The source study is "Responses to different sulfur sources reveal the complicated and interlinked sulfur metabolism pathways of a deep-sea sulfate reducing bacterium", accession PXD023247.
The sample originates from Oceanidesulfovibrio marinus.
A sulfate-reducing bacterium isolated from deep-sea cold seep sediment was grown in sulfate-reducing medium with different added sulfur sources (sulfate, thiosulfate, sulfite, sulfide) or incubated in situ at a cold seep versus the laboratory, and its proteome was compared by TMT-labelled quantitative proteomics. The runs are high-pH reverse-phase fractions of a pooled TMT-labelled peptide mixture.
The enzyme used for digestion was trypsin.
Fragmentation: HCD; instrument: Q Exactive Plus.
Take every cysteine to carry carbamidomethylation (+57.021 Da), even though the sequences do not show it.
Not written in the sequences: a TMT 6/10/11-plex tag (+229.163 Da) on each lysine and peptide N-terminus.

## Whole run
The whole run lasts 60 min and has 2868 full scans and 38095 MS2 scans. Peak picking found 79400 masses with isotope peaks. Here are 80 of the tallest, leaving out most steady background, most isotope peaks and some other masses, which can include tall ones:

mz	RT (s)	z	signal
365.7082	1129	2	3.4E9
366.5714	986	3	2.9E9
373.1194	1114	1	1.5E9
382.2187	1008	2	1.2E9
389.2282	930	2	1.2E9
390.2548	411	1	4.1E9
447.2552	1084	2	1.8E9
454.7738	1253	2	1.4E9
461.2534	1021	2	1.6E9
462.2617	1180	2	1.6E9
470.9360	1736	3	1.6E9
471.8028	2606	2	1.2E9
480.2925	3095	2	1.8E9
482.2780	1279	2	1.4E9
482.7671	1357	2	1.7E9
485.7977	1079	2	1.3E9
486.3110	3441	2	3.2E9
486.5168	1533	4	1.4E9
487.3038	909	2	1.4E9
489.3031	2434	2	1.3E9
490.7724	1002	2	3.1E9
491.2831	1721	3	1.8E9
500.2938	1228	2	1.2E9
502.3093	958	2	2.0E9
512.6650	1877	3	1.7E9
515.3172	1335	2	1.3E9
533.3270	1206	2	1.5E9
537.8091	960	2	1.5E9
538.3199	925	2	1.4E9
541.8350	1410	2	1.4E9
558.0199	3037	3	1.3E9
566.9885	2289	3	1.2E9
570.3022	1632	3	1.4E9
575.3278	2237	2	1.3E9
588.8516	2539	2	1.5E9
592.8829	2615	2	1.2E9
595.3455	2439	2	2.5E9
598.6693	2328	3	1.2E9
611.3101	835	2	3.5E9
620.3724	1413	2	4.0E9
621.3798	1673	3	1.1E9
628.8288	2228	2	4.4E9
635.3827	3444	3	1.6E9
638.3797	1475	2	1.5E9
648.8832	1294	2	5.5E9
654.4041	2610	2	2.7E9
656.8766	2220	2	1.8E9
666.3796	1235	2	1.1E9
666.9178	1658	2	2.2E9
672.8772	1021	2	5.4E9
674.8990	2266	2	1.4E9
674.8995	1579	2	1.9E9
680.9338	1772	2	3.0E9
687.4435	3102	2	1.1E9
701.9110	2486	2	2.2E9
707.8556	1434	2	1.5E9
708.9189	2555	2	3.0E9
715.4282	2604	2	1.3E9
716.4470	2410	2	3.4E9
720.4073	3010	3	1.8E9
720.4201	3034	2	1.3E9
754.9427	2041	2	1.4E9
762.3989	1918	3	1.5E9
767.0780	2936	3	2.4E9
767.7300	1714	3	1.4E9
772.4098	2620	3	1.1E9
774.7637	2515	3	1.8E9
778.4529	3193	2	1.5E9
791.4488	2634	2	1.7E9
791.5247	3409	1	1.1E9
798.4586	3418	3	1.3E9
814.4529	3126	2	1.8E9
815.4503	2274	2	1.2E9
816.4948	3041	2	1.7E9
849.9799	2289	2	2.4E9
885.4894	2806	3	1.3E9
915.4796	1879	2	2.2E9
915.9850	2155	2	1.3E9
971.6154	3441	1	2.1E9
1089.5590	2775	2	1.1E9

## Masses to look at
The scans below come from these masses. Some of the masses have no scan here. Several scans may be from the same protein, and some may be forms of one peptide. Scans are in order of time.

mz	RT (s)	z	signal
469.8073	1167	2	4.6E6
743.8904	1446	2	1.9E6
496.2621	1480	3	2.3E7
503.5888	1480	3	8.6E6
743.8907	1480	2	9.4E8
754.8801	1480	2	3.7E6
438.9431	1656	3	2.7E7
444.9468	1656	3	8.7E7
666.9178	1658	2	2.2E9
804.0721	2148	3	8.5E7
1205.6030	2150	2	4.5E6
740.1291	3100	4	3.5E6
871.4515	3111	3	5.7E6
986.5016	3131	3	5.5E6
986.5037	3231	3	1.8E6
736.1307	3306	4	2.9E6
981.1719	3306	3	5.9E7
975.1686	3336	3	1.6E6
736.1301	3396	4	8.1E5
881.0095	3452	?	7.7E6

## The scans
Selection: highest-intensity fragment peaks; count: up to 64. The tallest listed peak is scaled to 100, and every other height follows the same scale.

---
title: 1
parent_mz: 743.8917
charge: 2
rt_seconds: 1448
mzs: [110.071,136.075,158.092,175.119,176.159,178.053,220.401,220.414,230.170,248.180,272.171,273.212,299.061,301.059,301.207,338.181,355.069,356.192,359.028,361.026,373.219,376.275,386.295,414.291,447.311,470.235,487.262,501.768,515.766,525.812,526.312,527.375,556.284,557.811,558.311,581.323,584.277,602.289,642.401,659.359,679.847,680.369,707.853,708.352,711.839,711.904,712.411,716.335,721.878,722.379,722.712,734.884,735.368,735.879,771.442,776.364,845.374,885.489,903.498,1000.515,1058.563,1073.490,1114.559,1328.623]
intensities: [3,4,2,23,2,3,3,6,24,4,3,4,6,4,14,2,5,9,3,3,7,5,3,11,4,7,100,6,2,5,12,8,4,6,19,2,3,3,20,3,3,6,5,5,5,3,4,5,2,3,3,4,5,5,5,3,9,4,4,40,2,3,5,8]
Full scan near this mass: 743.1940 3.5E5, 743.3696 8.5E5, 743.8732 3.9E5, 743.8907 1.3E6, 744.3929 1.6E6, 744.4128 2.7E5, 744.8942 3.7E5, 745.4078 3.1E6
Peak labels:
y1 +R	175.119
y3 +PT	373.219
y4 +N	487.262
y5 +D	602.289
y6 +N	716.335
y7 +E	845.374
y9 +LD	1073.490
b1 +A	301.207
b2 +L	414.291
b3 +L	527.375
b4 +D	642.401
b5 +E	771.442
b6 +N	885.489
b7 +D	1000.515
b8 +N	1114.559
y1-NH3	158.092
y3-NH3	356.192
y4-NH3	470.235
y5-H2O	584.277
a1	273.212
a2	386.295
precursor-H2O 2+	734.884
precursor-NH3 2+	735.368
tag ion	230.170
Candidates, best first:
#1 ALLDENDNPTR (very high)
Protein: 2Fe-2S iron-sulfur cluster binding domain-containing protein (E8L03_11880, A0ABX6NH41)

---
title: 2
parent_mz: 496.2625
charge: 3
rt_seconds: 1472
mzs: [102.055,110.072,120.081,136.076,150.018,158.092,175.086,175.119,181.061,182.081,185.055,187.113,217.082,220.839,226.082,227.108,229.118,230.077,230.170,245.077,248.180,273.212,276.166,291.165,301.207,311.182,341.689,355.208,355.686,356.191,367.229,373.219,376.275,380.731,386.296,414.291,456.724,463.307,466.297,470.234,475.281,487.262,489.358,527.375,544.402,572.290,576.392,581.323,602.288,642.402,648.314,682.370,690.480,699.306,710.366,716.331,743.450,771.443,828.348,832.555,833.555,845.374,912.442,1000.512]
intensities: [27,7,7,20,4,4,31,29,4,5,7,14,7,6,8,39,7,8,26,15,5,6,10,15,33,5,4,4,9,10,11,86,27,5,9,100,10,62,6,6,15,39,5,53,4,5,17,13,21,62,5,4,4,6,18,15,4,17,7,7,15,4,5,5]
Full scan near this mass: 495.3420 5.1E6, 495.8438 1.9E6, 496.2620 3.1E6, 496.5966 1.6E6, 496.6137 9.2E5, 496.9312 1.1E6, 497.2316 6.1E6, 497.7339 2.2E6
The same neutral mass as scan 1, in a different charge state and at about the same time. Recurring here: scan 1's b5, b7, y1, y3, y4, y5, y6 and y7.
Peak labels:
y1 +R	175.119
y2 +T	276.166
y3 +P	373.219
y3 2+	187.113
y4 +N	487.262
y5 +D	602.288
y6 +N	716.331
y7 +E	845.374
b1 +A	301.207
b2 +L	414.291
b3 +L	527.375
b4 +D	642.402
b5 +E	771.443
b7 +ND	1000.512
y1-NH3	158.092
y3-H2O	355.208
y3-NH3	356.191
y4-NH3	470.234
y6-NH3	699.306
y7-NH3	828.348
a1	273.212
a2	386.296
a5	743.450
DE-CO internal	217.082
LD internal	229.118
ND internal	230.077
DE internal	245.077
immonium E	102.055
tag ion	230.170
Candidates, best first:
#1 ALLDENDNPTR (very high)
Protein: 2Fe-2S iron-sulfur cluster binding domain-containing protein (E8L03_11880, A0ABX6NH41)

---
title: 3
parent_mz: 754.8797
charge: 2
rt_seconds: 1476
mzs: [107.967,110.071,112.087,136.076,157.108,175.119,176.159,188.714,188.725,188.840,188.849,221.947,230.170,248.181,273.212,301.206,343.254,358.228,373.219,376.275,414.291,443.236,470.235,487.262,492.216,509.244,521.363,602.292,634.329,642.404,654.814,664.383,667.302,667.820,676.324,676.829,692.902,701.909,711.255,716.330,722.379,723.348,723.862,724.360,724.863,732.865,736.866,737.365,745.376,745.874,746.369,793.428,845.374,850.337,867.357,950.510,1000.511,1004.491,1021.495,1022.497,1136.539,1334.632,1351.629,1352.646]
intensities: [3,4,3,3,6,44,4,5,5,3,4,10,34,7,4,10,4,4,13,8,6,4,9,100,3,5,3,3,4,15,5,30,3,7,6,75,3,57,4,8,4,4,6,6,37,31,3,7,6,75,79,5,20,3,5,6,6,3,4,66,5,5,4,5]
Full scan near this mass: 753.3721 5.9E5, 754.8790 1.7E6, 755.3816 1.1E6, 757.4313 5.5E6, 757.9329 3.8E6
Compared with scan 1, this peptide measures about 21.98 Da heavier. Recurring here: that scan's b1, b2, y1, y3, y4, y5, y6 and y7. Moved by the same mass: scan 1's b4 to 664.383, b5 to 793.428, b7 to 1022.497, b8 to 1136.539.
Peak labels:
y1 +R	175.119
y3 +PT	373.219
y4 +N	487.262
y5 +D	602.292
y6 +N	716.330
y7 +E	845.374
b1 +A	301.206
b2 +L	414.291
b4 +LD[+21.9819]	664.383
b5 +E	793.428
b7 +ND	1022.497
b8 +N	1136.539
b10 +PT	1334.632
y1-H2O	157.108
y4-NH3	470.235
b7-H2O	1004.491
a1	273.212
precursor-H2O 2+	745.874
precursor-NH3 2+	746.369
immonium R-NH3	112.087
tag ion	230.170
Candidates, best first:
#1 ALLDENDNPTR + a sodium ion in place of a proton (+21.982 Da) (site open) (high)
Protein: 2Fe-2S iron-sulfur cluster binding domain-containing protein (E8L03_11880, A0ABX6NH41)

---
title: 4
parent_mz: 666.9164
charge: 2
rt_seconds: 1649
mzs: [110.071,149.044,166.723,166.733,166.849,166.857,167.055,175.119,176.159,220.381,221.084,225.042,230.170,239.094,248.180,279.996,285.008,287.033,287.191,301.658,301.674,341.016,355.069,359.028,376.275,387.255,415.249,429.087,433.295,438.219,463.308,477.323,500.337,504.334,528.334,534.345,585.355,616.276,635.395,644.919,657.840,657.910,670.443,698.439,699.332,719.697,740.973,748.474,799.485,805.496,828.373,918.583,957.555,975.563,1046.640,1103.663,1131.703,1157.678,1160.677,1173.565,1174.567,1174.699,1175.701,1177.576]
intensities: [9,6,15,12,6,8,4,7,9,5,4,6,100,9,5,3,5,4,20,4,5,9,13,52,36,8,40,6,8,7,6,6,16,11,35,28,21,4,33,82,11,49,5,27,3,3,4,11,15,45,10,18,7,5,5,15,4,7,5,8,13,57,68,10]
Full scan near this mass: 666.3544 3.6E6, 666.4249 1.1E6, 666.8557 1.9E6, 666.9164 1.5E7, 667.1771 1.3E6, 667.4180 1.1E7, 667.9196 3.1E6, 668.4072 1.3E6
Peak labels:
y1 +K	376.275
y2 +T	477.323
y3 +G	534.345
y4 +T	635.395
y5 +L	748.474
y6 +G	805.496
y7 +L	918.583
y8 +Q	1046.640
b1 +G	287.191
b2 +Q	415.249
b3 +L	528.334
b4 +G	585.355
b5 +L	698.439
b6 +T	799.485
b8 +GT	957.555
a2	387.255
a3	500.337
a5	670.443
precursor-H2O 2+	657.910
tag ion	230.170
Candidates, best first:
#1 GQLGLTGTK (very high)
Protein: 2Fe-2S iron-sulfur cluster binding domain-containing protein (E8L03_11880, A0ABX6NH41)

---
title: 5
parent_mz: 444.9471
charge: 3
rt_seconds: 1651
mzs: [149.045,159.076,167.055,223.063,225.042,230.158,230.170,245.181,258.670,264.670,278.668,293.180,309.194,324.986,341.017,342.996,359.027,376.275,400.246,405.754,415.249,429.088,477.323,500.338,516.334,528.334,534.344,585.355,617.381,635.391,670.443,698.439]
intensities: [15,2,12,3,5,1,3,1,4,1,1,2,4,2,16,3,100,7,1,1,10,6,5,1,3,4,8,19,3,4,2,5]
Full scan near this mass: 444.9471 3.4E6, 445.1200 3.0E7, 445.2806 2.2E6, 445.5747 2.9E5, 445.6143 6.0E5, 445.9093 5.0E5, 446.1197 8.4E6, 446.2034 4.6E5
The same neutral mass as scan 4, in a different charge state and at about the same time. Recurring here: scan 4's b2, b3, b4, b5, y1, y2, y3 and y4.
Peak labels:
y1 +K	376.275
y2 +T	477.323
y3 +G	534.344
y4 +T	635.391
b2 +GQ	415.249
b3 +L	528.334
b4 +G	585.355
b5 +L	698.439
y2-H2O 2+	230.158
y3-H2O	516.334
y3-H2O 2+	258.670
y4-H2O	617.381
y4-H2O 2+	309.194
a3	500.338
a5	670.443
tag ion	230.170
Candidates, best first:
#1 GQLGLTGTK (very high)
Protein: 2Fe-2S iron-sulfur cluster binding domain-containing protein (E8L03_11880, A0ABX6NH41)

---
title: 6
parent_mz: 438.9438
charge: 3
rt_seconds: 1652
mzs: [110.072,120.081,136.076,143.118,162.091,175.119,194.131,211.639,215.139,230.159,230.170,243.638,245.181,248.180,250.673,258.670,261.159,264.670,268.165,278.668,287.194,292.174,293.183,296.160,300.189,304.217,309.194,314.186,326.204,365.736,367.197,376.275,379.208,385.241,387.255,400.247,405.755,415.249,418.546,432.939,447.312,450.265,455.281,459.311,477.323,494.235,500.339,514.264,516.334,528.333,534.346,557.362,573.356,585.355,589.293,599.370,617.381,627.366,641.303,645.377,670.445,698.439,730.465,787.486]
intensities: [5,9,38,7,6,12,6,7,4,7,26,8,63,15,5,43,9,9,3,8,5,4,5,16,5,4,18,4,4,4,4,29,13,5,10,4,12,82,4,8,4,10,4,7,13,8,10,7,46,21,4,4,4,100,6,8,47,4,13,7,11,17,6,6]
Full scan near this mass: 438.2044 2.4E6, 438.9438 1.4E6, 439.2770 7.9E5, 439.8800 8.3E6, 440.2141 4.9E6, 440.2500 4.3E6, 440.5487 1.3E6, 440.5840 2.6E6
Peak labels: -
Candidates, best first: unidentified

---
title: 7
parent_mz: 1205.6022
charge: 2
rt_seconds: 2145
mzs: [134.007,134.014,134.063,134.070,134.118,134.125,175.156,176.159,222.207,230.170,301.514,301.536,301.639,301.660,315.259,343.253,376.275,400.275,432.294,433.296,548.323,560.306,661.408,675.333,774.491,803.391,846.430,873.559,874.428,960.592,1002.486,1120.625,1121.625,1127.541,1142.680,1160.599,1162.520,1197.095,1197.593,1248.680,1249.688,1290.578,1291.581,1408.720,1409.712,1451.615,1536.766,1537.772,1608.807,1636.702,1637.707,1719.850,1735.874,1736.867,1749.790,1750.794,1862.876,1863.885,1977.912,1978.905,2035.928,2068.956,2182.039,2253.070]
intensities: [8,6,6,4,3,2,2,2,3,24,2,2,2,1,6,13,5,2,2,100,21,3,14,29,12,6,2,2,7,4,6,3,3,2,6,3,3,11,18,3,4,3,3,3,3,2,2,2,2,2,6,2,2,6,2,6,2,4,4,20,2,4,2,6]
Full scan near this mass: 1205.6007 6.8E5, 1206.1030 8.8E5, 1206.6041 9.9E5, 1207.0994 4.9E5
Peak labels:
y1 +K	376.275
y2 +G	433.296
y3 +N[+0.9840]	548.323
y4 +I	661.408
y5 +I	774.491
y6 +V	873.559
y7 +S	960.592
y8 +C	1120.625
y10 +GA	1248.680
y11 +C	1408.720
y12 +Q	1536.766
y14 +QA	1735.874
b1 +I	343.253
b2 +G	400.275
b3 +C	560.306
b4 +D	675.333
b5 +Q	803.391
b6 +A	874.428
b7 +Q	1002.486
b8 +C	1162.520
b10 +GA	1290.578
b13 +CSV	1636.702
b14 +I	1749.790
b15 +I	1862.876
b16 +N[+0.9840]	1977.912
a1	315.259
a6	846.430
precursor-NH3 2+	1197.095
tag ion	230.170
y8 M+1	1121.625
precursor-NH3 2+ M+1	1197.593
b10 M+1	1291.581
y11 M+1	1409.712
y12 M+1	1537.772
Candidates, best first:
#1 IGCDQAQCGACSVIIN[+0.9840]GK (very high)
Protein: 2Fe-2S iron-sulfur cluster binding domain-containing protein (E8L03_11880, A0ABX6NH41)

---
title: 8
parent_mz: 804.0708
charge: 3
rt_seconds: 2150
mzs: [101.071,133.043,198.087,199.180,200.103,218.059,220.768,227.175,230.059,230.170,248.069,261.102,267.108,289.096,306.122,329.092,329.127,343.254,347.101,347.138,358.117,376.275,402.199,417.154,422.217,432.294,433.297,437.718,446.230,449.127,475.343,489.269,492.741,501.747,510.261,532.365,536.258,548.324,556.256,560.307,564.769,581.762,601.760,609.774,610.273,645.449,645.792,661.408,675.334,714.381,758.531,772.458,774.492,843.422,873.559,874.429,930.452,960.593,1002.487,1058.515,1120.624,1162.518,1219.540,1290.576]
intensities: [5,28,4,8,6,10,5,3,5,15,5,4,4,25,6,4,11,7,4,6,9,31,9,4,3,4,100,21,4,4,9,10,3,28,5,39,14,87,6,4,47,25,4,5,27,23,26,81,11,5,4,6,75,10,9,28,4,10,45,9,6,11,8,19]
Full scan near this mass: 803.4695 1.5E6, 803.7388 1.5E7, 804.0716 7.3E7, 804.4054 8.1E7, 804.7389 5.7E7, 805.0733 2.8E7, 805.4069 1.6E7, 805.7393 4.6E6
The same neutral mass as scan 7, in a different charge state and at about the same time. Recurring here: scan 7's y1, y2, y3, y4, y5, y6, y7 and y8.
Peak labels:
y1 +K	376.275
y2 +G	433.297
y3 +N[+0.9840]	548.324
y4 +I	661.408
y5 +I	774.492
y6 +V	873.559
y7 +S	960.593
y8 +C	1120.624
b1 +I	343.254
b3 +GC	560.307
b4 +D	675.334
b6 +QA	874.429
b7 +Q	1002.487
b8 +C	1162.518
b9 +G	1219.540
b10 +A	1290.576
II-CO internal	199.180
QA internal	200.103
GC internal	218.059
II internal	227.175
CS-H2O internal	230.059
CS internal	248.069
QC-CO internal	261.102
QC internal	289.096
CSV-H2O internal	329.127
CSV internal	347.138
AQCG internal	417.154
CGAC internal	449.127
immonium Q	101.071
immonium C(cam)	133.043
tag ion	230.170
Candidates, best first:
#1 IGCDQAQCGACSVIIN[+0.9840]GK (very high)
Protein: 2Fe-2S iron-sulfur cluster binding domain-containing protein (E8L03_11880, A0ABX6NH41)

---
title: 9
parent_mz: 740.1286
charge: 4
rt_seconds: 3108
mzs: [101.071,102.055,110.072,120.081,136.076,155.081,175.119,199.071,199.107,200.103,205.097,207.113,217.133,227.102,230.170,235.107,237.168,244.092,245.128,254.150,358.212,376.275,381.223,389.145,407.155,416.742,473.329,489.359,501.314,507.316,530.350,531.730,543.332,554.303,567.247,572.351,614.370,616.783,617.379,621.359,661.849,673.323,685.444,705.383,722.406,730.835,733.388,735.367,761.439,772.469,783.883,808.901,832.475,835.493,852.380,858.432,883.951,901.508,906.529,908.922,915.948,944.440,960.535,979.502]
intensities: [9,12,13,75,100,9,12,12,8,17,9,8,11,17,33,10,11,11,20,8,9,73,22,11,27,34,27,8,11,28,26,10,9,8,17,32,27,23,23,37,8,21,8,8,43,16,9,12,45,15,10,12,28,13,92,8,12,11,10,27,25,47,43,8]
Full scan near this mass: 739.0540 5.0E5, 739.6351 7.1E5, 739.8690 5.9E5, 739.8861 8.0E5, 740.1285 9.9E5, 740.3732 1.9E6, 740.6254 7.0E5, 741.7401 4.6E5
Peak labels:
y1 +R	175.119
y4 +NVL	501.314
y5 +A	572.351
y7 +SL	772.469
y8 +E	901.508
b10 2+	661.849
b11 2+ +M[+15.9949]	735.367
b12 2+ +F	808.901
b13 2+ +V	858.432
b14 2+ +D	915.948
a3	530.350
immonium E	102.055
immonium H	110.072
immonium F	120.081
tag ion	230.170
Candidates, best first:
#1 TLNIN[+0.9840]GVEHNM[+15.9949]FVDPEESLANVLR (moderate)
#2 TLN[+0.9840]INGVEHNM[+15.9949]FVDPEESLANVLR (very low)
#3 TLNINGVEHN[+0.9840]M[+15.9949]FVDPEESLANVLR (very low)
Positional isomers that this scan does not fully resolve.
Protein: 2Fe-2S iron-sulfur cluster binding domain-containing protein (E8L03_11880, A0ABX6NH41)

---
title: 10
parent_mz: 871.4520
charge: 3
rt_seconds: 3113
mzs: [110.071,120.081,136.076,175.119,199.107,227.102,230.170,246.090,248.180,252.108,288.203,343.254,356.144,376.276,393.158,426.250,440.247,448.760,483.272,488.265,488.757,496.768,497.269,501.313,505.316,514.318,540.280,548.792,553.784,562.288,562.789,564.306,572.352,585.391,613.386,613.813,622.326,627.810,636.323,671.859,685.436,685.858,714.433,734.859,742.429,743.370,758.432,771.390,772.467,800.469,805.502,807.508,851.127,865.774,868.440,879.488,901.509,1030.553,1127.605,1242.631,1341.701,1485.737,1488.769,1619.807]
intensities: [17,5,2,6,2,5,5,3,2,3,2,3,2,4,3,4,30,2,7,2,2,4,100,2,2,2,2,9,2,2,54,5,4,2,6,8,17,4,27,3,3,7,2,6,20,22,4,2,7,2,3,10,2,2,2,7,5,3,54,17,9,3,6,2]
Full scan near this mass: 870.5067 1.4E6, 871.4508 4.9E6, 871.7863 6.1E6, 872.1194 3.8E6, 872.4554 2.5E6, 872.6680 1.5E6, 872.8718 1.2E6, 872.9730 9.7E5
Peak labels:
y1 +R	175.119
y2 +L	288.203
y4 +NV	501.313
y5 +A	572.352
y6 +L	685.436
y7 +S	772.467
y8 +E	901.509
y9 +E	1030.553
y10 +P	1127.605
y10 2+	564.306
y11 +D	1242.631
y12 +V	1341.701
y13 +F	1488.769
y14 +M	1619.807
b1 +I	343.254
b3 +NG	514.318
b4 +V	613.386
b5 +E	742.429
b6 +H	879.488
b6 2+	440.247
b7 2+ +N	497.269
b8 2+ +M	562.789
b9 2+ +F	636.323
b10 2+ +V	685.858
b11 +D	1485.737
b11 2+	743.370
b7-H2O 2+	488.265
b7-NH3 2+	488.757
b8-H2O 2+	553.784
b9-NH3 2+	627.810
b11-NH3 2+	734.859
a4	585.391
a5	714.433
precursor-NH3 3+	865.774
PE-CO internal	199.107
PE internal	227.102
NM internal	246.090
HN internal	252.108
PEE internal	356.144
NMF internal	393.158
immonium H	110.071
immonium F	120.081
tag ion	230.170
Candidates, best first:
#1 INGVEHNMFVDPEESLANVLR (very high)
Protein: 2Fe-2S iron-sulfur cluster binding domain-containing protein (E8L03_11880, A0ABX6NH41)

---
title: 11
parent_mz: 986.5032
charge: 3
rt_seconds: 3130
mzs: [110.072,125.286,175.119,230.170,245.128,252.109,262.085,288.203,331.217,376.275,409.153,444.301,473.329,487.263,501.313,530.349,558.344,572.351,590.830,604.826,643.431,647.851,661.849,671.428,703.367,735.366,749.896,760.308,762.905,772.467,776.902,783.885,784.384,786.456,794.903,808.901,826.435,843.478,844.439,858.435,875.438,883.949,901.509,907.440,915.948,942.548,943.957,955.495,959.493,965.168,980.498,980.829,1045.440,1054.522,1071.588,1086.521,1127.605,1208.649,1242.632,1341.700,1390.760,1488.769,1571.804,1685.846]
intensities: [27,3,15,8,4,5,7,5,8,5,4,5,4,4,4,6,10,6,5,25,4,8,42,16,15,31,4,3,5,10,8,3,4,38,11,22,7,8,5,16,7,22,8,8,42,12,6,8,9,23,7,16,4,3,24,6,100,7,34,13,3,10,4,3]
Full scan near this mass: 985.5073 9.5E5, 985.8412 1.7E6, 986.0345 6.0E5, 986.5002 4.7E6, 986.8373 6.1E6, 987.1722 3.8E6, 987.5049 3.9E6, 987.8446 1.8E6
Against scan 10, the neutral mass is about 345.15 Da heavier. The peaks in common include scan 10's y4, y5, y7, y8, y10, y11, y12 and y13. Shifted by that mass, divided by the ion's charge: that scan's b8 2+ to 735.366 (b11 2+ here), b9 2+ to 808.901 (b12 2+ here), b10 2+ to 858.435 (b13 2+ here), b11 2+ to 915.948 (b14 2+ here).
Peak labels:
y1 +R	175.119
y2 +L	288.203
y4 +NV	501.313
y5 +A	572.351
y7 +SL	772.467
y8 +E	901.509
y10 +PE	1127.605
y11 +D	1242.632
y12 +V	1341.700
y13 +F	1488.769
y16 2+ +HNM[+15.9949]	943.957
y19 2+ +GVE	1086.521
b1 +T	331.217
b2 +L	444.301
b3 +N	558.344
b4 +I	671.428
b5 +N[+0.9840]	786.456
b6 +G	843.478
b7 +V	942.548
b8 +E	1071.588
b9 +H	1208.649
b9 2+	604.826
b10 2+ +N	661.849
b11 2+ +M[+15.9949]	735.366
b12 2+ +F	808.901
b13 2+ +V	858.435
b14 2+ +D	915.948
y14-CH4SO	1571.804
y15-CH4SO	1685.846
y19-CH4SO 2+	1054.522
b14-NH3 2+	907.440
a3	530.349
a4	643.431
precursor-CH4SO 3+	965.168
precursor-H2O 3+	980.498
precursor-NH3 3+	980.829
HN internal	252.109
NM[+15.9949] internal	262.085
NM[+15.9949]F internal	409.153
immonium H	110.072
tag ion	230.170
Candidates, best first:
#1 TLNIN[+0.9840]GVEHNM[+15.9949]FVDPEESLANVLR (very high)
Protein: 2Fe-2S iron-sulfur cluster binding domain-containing protein (E8L03_11880, A0ABX6NH41)

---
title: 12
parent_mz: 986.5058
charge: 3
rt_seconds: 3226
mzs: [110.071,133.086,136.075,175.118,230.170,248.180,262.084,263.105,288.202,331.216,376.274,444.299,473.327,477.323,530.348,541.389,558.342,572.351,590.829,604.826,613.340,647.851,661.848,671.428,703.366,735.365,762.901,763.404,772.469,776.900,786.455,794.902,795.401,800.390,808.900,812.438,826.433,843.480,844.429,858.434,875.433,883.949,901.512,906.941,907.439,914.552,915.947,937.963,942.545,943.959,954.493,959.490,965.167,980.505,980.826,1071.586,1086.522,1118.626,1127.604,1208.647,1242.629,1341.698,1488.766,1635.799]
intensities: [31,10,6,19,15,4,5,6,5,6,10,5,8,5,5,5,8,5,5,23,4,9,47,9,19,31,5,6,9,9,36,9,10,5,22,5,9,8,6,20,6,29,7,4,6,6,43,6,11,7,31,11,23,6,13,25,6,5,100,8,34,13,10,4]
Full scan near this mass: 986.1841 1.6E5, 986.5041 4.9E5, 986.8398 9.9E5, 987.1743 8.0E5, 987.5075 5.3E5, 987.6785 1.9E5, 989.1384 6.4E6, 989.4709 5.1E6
The same precursor as scan 11, but 2 min later. Recurring here: that scan's y7, y8, y10, y11, y12, y13, y16 2+ and y19 2+.
Peak labels:
y1 +R	175.118
y2 +L	288.202
y5 +ANV	572.351
y7 +SL	772.469
y8 +E	901.512
y10 +PE	1127.604
y11 +D	1242.629
y12 +V	1341.698
y13 +F	1488.766
y14 +M[+15.9949]	1635.799
y15 2+ +N	875.433
y16 2+ +H	943.959
y19 2+ +GVE	1086.522
b1 +T	331.216
b2 +L	444.299
b3 +N	558.342
b4 +I	671.428
b5 +N[+0.9840]	786.455
b6 +G	843.480
b7 +V	942.545
b8 +E	1071.586
b9 +H	1208.647
b9 2+	604.826
b10 2+ +N	661.848
b11 2+ +M[+15.9949]	735.365
b12 2+ +F	808.900
b13 2+ +V	858.434
b14 2+ +D	915.947
b12-NH3 2+	800.390
b14-H2O 2+	906.941
b14-NH3 2+	907.439
a3	530.348
a7	914.552
precursor-CH4SO 3+	965.167
precursor-H2O 3+	980.505
precursor-NH3 3+	980.826
NM[+15.9949] internal	262.084
immonium H	110.071
tag ion	230.170
Candidates, best first:
#1 TLNIN[+0.9840]GVEHNM[+15.9949]FVDPEESLANVLR (very high)
Protein: 2Fe-2S iron-sulfur cluster binding domain-containing protein (E8L03_11880, A0ABX6NH41)

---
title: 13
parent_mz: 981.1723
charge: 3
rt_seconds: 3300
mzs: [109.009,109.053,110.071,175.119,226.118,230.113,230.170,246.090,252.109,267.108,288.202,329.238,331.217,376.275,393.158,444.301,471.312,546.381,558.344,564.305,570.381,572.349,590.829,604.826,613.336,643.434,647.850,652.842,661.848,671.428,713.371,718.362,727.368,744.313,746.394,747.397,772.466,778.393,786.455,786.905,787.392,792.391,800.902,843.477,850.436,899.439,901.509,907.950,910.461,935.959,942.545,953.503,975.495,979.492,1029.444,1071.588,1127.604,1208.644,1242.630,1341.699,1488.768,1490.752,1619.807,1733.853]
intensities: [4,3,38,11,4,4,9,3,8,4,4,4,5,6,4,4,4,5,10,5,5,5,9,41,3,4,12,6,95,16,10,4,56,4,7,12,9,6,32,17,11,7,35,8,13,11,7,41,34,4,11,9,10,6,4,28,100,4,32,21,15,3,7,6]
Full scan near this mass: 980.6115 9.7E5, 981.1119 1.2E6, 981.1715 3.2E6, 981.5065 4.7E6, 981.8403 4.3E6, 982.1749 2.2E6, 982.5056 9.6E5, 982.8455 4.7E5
Relative to scan 11, the neutral mass is about 15.99 Da lighter. Shared peaks include that scan's y2, y5, y7, y8, y10, y11, y12 and y13. Moved by the same mass, divided by the ion's charge: scan 11's b11 2+ to 727.368, b12 2+ to 800.902, b13 2+ to 850.436, b14 2+ to 907.950, y16 2+ to 935.959.
Peak labels:
y1 +R	175.119
y2 +L	288.202
y5 +ANV	572.349
y7 +SL	772.466
y8 +E	901.509
y10 +PE	1127.604
y10 2+	564.305
y11 +D	1242.630
y12 +V	1341.699
y13 +F	1488.768
y14 +M	1619.807
y15 +N	1733.853
y16 2+ +H	935.959
b1 +T	331.217
b2 +L	444.301
b3 +N	558.344
b4 +I	671.428
b5 +N[+0.9840]	786.455
b6 +G	843.477
b7 +V	942.545
b8 +E	1071.588
b9 +H	1208.644
b9 2+	604.826
b10 2+ +N	661.848
b11 2+ +M	727.368
b12 2+ +F	800.902
b13 2+ +V	850.436
b14 2+ +D	907.950
b10-H2O 2+	652.842
b11-H2O 2+	718.362
b12-NH3 2+	792.391
b14-NH3 2+	899.439
a4	643.434
precursor-NH3 3+	975.495
NM internal	246.090
HN internal	252.109
EH internal	267.108
NMF internal	393.158
immonium H	110.071
tag ion	230.170
Candidates, best first:
#1 TLNIN[+0.9840]GVEHNMFVDPEESLANVLR (very high)
Protein: 2Fe-2S iron-sulfur cluster binding domain-containing protein (E8L03_11880, A0ABX6NH41)

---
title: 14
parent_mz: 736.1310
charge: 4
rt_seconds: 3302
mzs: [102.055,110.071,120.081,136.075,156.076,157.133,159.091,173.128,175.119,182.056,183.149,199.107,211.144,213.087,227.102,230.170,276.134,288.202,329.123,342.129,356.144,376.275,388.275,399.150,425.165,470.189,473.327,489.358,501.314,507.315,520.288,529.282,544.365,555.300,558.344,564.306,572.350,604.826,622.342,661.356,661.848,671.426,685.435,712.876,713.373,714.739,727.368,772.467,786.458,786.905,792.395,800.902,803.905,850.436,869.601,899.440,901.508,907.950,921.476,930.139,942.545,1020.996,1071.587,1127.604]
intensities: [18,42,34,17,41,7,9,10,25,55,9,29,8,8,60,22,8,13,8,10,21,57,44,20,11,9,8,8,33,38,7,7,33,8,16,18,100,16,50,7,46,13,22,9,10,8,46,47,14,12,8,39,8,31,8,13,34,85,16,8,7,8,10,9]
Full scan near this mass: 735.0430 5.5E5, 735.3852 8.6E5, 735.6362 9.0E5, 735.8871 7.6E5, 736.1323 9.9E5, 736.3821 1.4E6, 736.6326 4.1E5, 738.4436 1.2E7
Same neutral mass as scan 13, in a different charge state and at about the same time. Shared peaks include scan 13's b14 2+, y1, y2, y5, y7, y8, y10 and y10 2+.
Peak labels:
y1 +R	175.119
y2 +L	288.202
y4 +NV	501.314
y5 +A	572.350
y6 +L	685.435
y7 +S	772.467
y8 +E	901.508
y10 +PE	1127.604
y10 2+	564.306
b3 +TLN	558.344
b4 +I	671.426
b5 +N[+0.9840]	786.458
b7 +GV	942.545
b8 +E	1071.587
b9 2+ +H	604.826
b10 2+ +N	661.848
b11 2+ +M	727.368
b12 2+ +F	800.902
b13 2+ +V	850.436
b14 2+ +D	907.950
b16 2+ +PE	1020.996
y10-H2O 2+	555.300
b12-NH3 2+	792.395
b14-NH3 2+	899.440
PE-CO internal	199.107
DP internal	213.087
PE internal	227.102
DPE internal	342.129
PEE internal	356.144
immonium E	102.055
immonium H	110.071
immonium F	120.081
tag ion	230.170
Candidates, best first:
#1 TLNIN[+0.9840]GVEHNMFVDPEESLANVLR (very high)
Protein: 2Fe-2S iron-sulfur cluster binding domain-containing protein (E8L03_11880, A0ABX6NH41)

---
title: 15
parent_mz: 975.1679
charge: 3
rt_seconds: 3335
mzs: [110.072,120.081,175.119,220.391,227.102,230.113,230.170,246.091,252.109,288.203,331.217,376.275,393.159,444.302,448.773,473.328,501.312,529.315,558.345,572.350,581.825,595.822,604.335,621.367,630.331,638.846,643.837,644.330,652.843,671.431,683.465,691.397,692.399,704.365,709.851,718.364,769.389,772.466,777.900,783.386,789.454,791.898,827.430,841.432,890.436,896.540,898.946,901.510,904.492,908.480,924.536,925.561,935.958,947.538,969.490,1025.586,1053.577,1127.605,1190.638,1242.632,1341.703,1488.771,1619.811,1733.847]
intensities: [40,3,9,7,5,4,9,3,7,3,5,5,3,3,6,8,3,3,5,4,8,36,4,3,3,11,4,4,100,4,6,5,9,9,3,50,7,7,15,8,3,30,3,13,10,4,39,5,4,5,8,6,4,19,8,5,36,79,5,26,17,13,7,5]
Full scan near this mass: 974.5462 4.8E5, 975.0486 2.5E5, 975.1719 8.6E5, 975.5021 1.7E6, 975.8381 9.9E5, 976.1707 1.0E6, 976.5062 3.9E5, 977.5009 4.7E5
Against scan 14, this peptide measures about 18.01 Da lighter. Recurring here: scan 14's b4, y1, y2, y4, y5, y7, y8 and y10. Moved by the same mass, divided by the ion's charge: that scan's b7 to 924.536, b8 to 1053.577, b9 2+ to 595.822, b10 2+ to 652.843, b11 2+ to 718.364.
Peak labels:
y1 +R	175.119
y2 +L	288.203
y4 +NV	501.312
y5 +A	572.350
y7 +SL	772.466
y8 +E	901.510
y10 +PE	1127.605
y11 +D	1242.632
y12 +V	1341.703
y13 +F	1488.771
y14 +M	1619.811
y15 +N	1733.847
y16 2+ +H	935.958
b1 +T	331.217
b2 +L	444.302
b3 +N	558.345
b4 +I	671.431
b7 +N[-17.0265]GV	924.536
b8 +E	1053.577
b9 +H	1190.638
b9 2+	595.822
b10 2+ +N	652.843
b11 2+ +M	718.364
b12 2+ +F	791.898
b13 2+ +V	841.432
b14 2+ +D	898.946
b10-H2O 2+	643.837
b10-NH3 2+	644.330
b11-NH3 2+	709.851
b12-NH3 2+	783.386
b14-NH3 2+	890.436
a7	896.540
a8	1025.586
precursor-NH3 3+	969.490
PE internal	227.102
NM internal	246.091
HN internal	252.109
NMF internal	393.159
immonium H	110.072
immonium F	120.081
tag ion	230.170
Candidates, best first:
#1 TLNIN[-17.0265]GVEHNMFVDPEESLANVLR (moderate)
Protein: 2Fe-2S iron-sulfur cluster binding domain-containing protein (E8L03_11880, A0ABX6NH41), if the peptide is right

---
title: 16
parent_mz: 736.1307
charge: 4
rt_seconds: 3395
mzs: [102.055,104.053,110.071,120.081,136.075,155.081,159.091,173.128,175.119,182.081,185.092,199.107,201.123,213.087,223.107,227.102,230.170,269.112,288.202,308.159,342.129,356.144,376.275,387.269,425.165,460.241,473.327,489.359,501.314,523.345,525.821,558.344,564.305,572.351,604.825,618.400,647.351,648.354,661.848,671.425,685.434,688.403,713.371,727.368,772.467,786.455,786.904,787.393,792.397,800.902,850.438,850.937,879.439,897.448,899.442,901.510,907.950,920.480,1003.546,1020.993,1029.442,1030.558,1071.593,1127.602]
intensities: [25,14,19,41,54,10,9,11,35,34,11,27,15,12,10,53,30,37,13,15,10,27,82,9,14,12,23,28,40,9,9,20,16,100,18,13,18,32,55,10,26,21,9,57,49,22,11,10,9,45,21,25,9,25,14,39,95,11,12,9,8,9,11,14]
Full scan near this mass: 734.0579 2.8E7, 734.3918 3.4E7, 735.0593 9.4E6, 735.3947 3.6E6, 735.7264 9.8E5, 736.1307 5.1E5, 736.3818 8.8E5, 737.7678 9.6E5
The same precursor as scan 14, but 2 min later. Shared peaks include scan 14's y2, y4, y5, y6, y7, y8, y10 and y10 2+.
Peak labels:
y1 +R	175.119
y2 +L	288.202
y3 +V	387.269
y4 +N	501.314
y5 +A	572.351
y6 +L	685.434
y7 +S	772.467
y8 +E	901.510
y9 +E	1030.558
y10 +P	1127.602
y10 2+	564.305
b3 +TLN	558.344
b4 +I	671.425
b5 +N[+0.9840]	786.455
b8 +GVE	1071.593
b9 2+ +H	604.825
b10 2+ +N	661.848
b11 2+ +M	727.368
b12 2+ +F	800.902
b13 2+ +V	850.438
b14 2+ +D	907.950
b16 2+ +PE	1020.993
b14-NH3 2+	899.442
SL-CO internal	173.128
DP-CO internal	185.092
PE-CO internal	199.107
SL internal	201.123
DP internal	213.087
PE internal	227.102
DPE internal	342.129
PEE internal	356.144
immonium E	102.055
immonium M	104.053
immonium H	110.071
immonium F	120.081
tag ion	230.170
b13 2+ M+1	850.937
Candidates, best first:
#1 TLNIN[+0.9840]GVEHNMFVDPEESLANVLR (very high)
Protein: 2Fe-2S iron-sulfur cluster binding domain-containing protein (E8L03_11880, A0ABX6NH41)

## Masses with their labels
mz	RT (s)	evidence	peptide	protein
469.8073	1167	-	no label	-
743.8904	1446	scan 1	ALLDENDNPTR	2Fe-2S iron-sulfur cluster binding domain-containing protein (A0ABX6NH41)
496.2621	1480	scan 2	ALLDENDNPTR	2Fe-2S iron-sulfur cluster binding domain-containing protein (A0ABX6NH41)
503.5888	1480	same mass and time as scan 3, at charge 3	ALLDENDNPTR with a sodium ion in place of a proton (+21.982 Da); the site is not settled	2Fe-2S iron-sulfur cluster binding domain-containing protein (A0ABX6NH41)
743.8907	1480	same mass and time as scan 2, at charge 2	ALLDENDNPTR	2Fe-2S iron-sulfur cluster binding domain-containing protein (A0ABX6NH41)
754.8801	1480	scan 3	ALLDENDNPTR with a sodium ion in place of a proton (+21.982 Da) (unlocalised)	2Fe-2S iron-sulfur cluster binding domain-containing protein (A0ABX6NH41)
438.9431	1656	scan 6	no label	-
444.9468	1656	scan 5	GQLGLTGTK	2Fe-2S iron-sulfur cluster binding domain-containing protein (A0ABX6NH41)
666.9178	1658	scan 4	GQLGLTGTK	2Fe-2S iron-sulfur cluster binding domain-containing protein (A0ABX6NH41)
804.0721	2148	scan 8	IGCDQAQCGACSVIIN[+0.9840]GK	2Fe-2S iron-sulfur cluster binding domain-containing protein (A0ABX6NH41)
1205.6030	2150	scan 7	IGCDQAQCGACSVIIN[+0.9840]GK	2Fe-2S iron-sulfur cluster binding domain-containing protein (A0ABX6NH41)
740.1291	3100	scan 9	TLNIN[+0.9840]GVEHNM[+15.9949]FVDPEESLANVLR (site uncertain)	2Fe-2S iron-sulfur cluster binding domain-containing protein (A0ABX6NH41)
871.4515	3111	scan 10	INGVEHNMFVDPEESLANVLR	2Fe-2S iron-sulfur cluster binding domain-containing protein (A0ABX6NH41)
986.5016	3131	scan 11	TLNIN[+0.9840]GVEHNM[+15.9949]FVDPEESLANVLR	2Fe-2S iron-sulfur cluster binding domain-containing protein (A0ABX6NH41)
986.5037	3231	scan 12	TLNIN[+0.9840]GVEHNM[+15.9949]FVDPEESLANVLR	2Fe-2S iron-sulfur cluster binding domain-containing protein (A0ABX6NH41)
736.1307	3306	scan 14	TLNIN[+0.9840]GVEHNMFVDPEESLANVLR	2Fe-2S iron-sulfur cluster binding domain-containing protein (A0ABX6NH41)
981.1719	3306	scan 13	TLNIN[+0.9840]GVEHNMFVDPEESLANVLR	2Fe-2S iron-sulfur cluster binding domain-containing protein (A0ABX6NH41)
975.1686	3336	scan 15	TLNIN[-17.0265]GVEHNMFVDPEESLANVLR (uncertain)	2Fe-2S iron-sulfur cluster binding domain-containing protein (A0ABX6NH41), if the peptide is right
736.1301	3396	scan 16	TLNIN[+0.9840]GVEHNMFVDPEESLANVLR	2Fe-2S iron-sulfur cluster binding domain-containing protein (A0ABX6NH41)
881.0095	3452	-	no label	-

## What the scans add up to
- Scans 1, 2, 3, 4, 5, 7, 8, 9, 10, 11, 12, 13, 14 and 16: 5 peptides of 2Fe-2S iron-sulfur cluster binding domain-containing protein (E8L03_11880, A0ABX6NH41). These scans cover residues 5-55 and 113-123 of its 907 residues. Scan 15 may belong here too.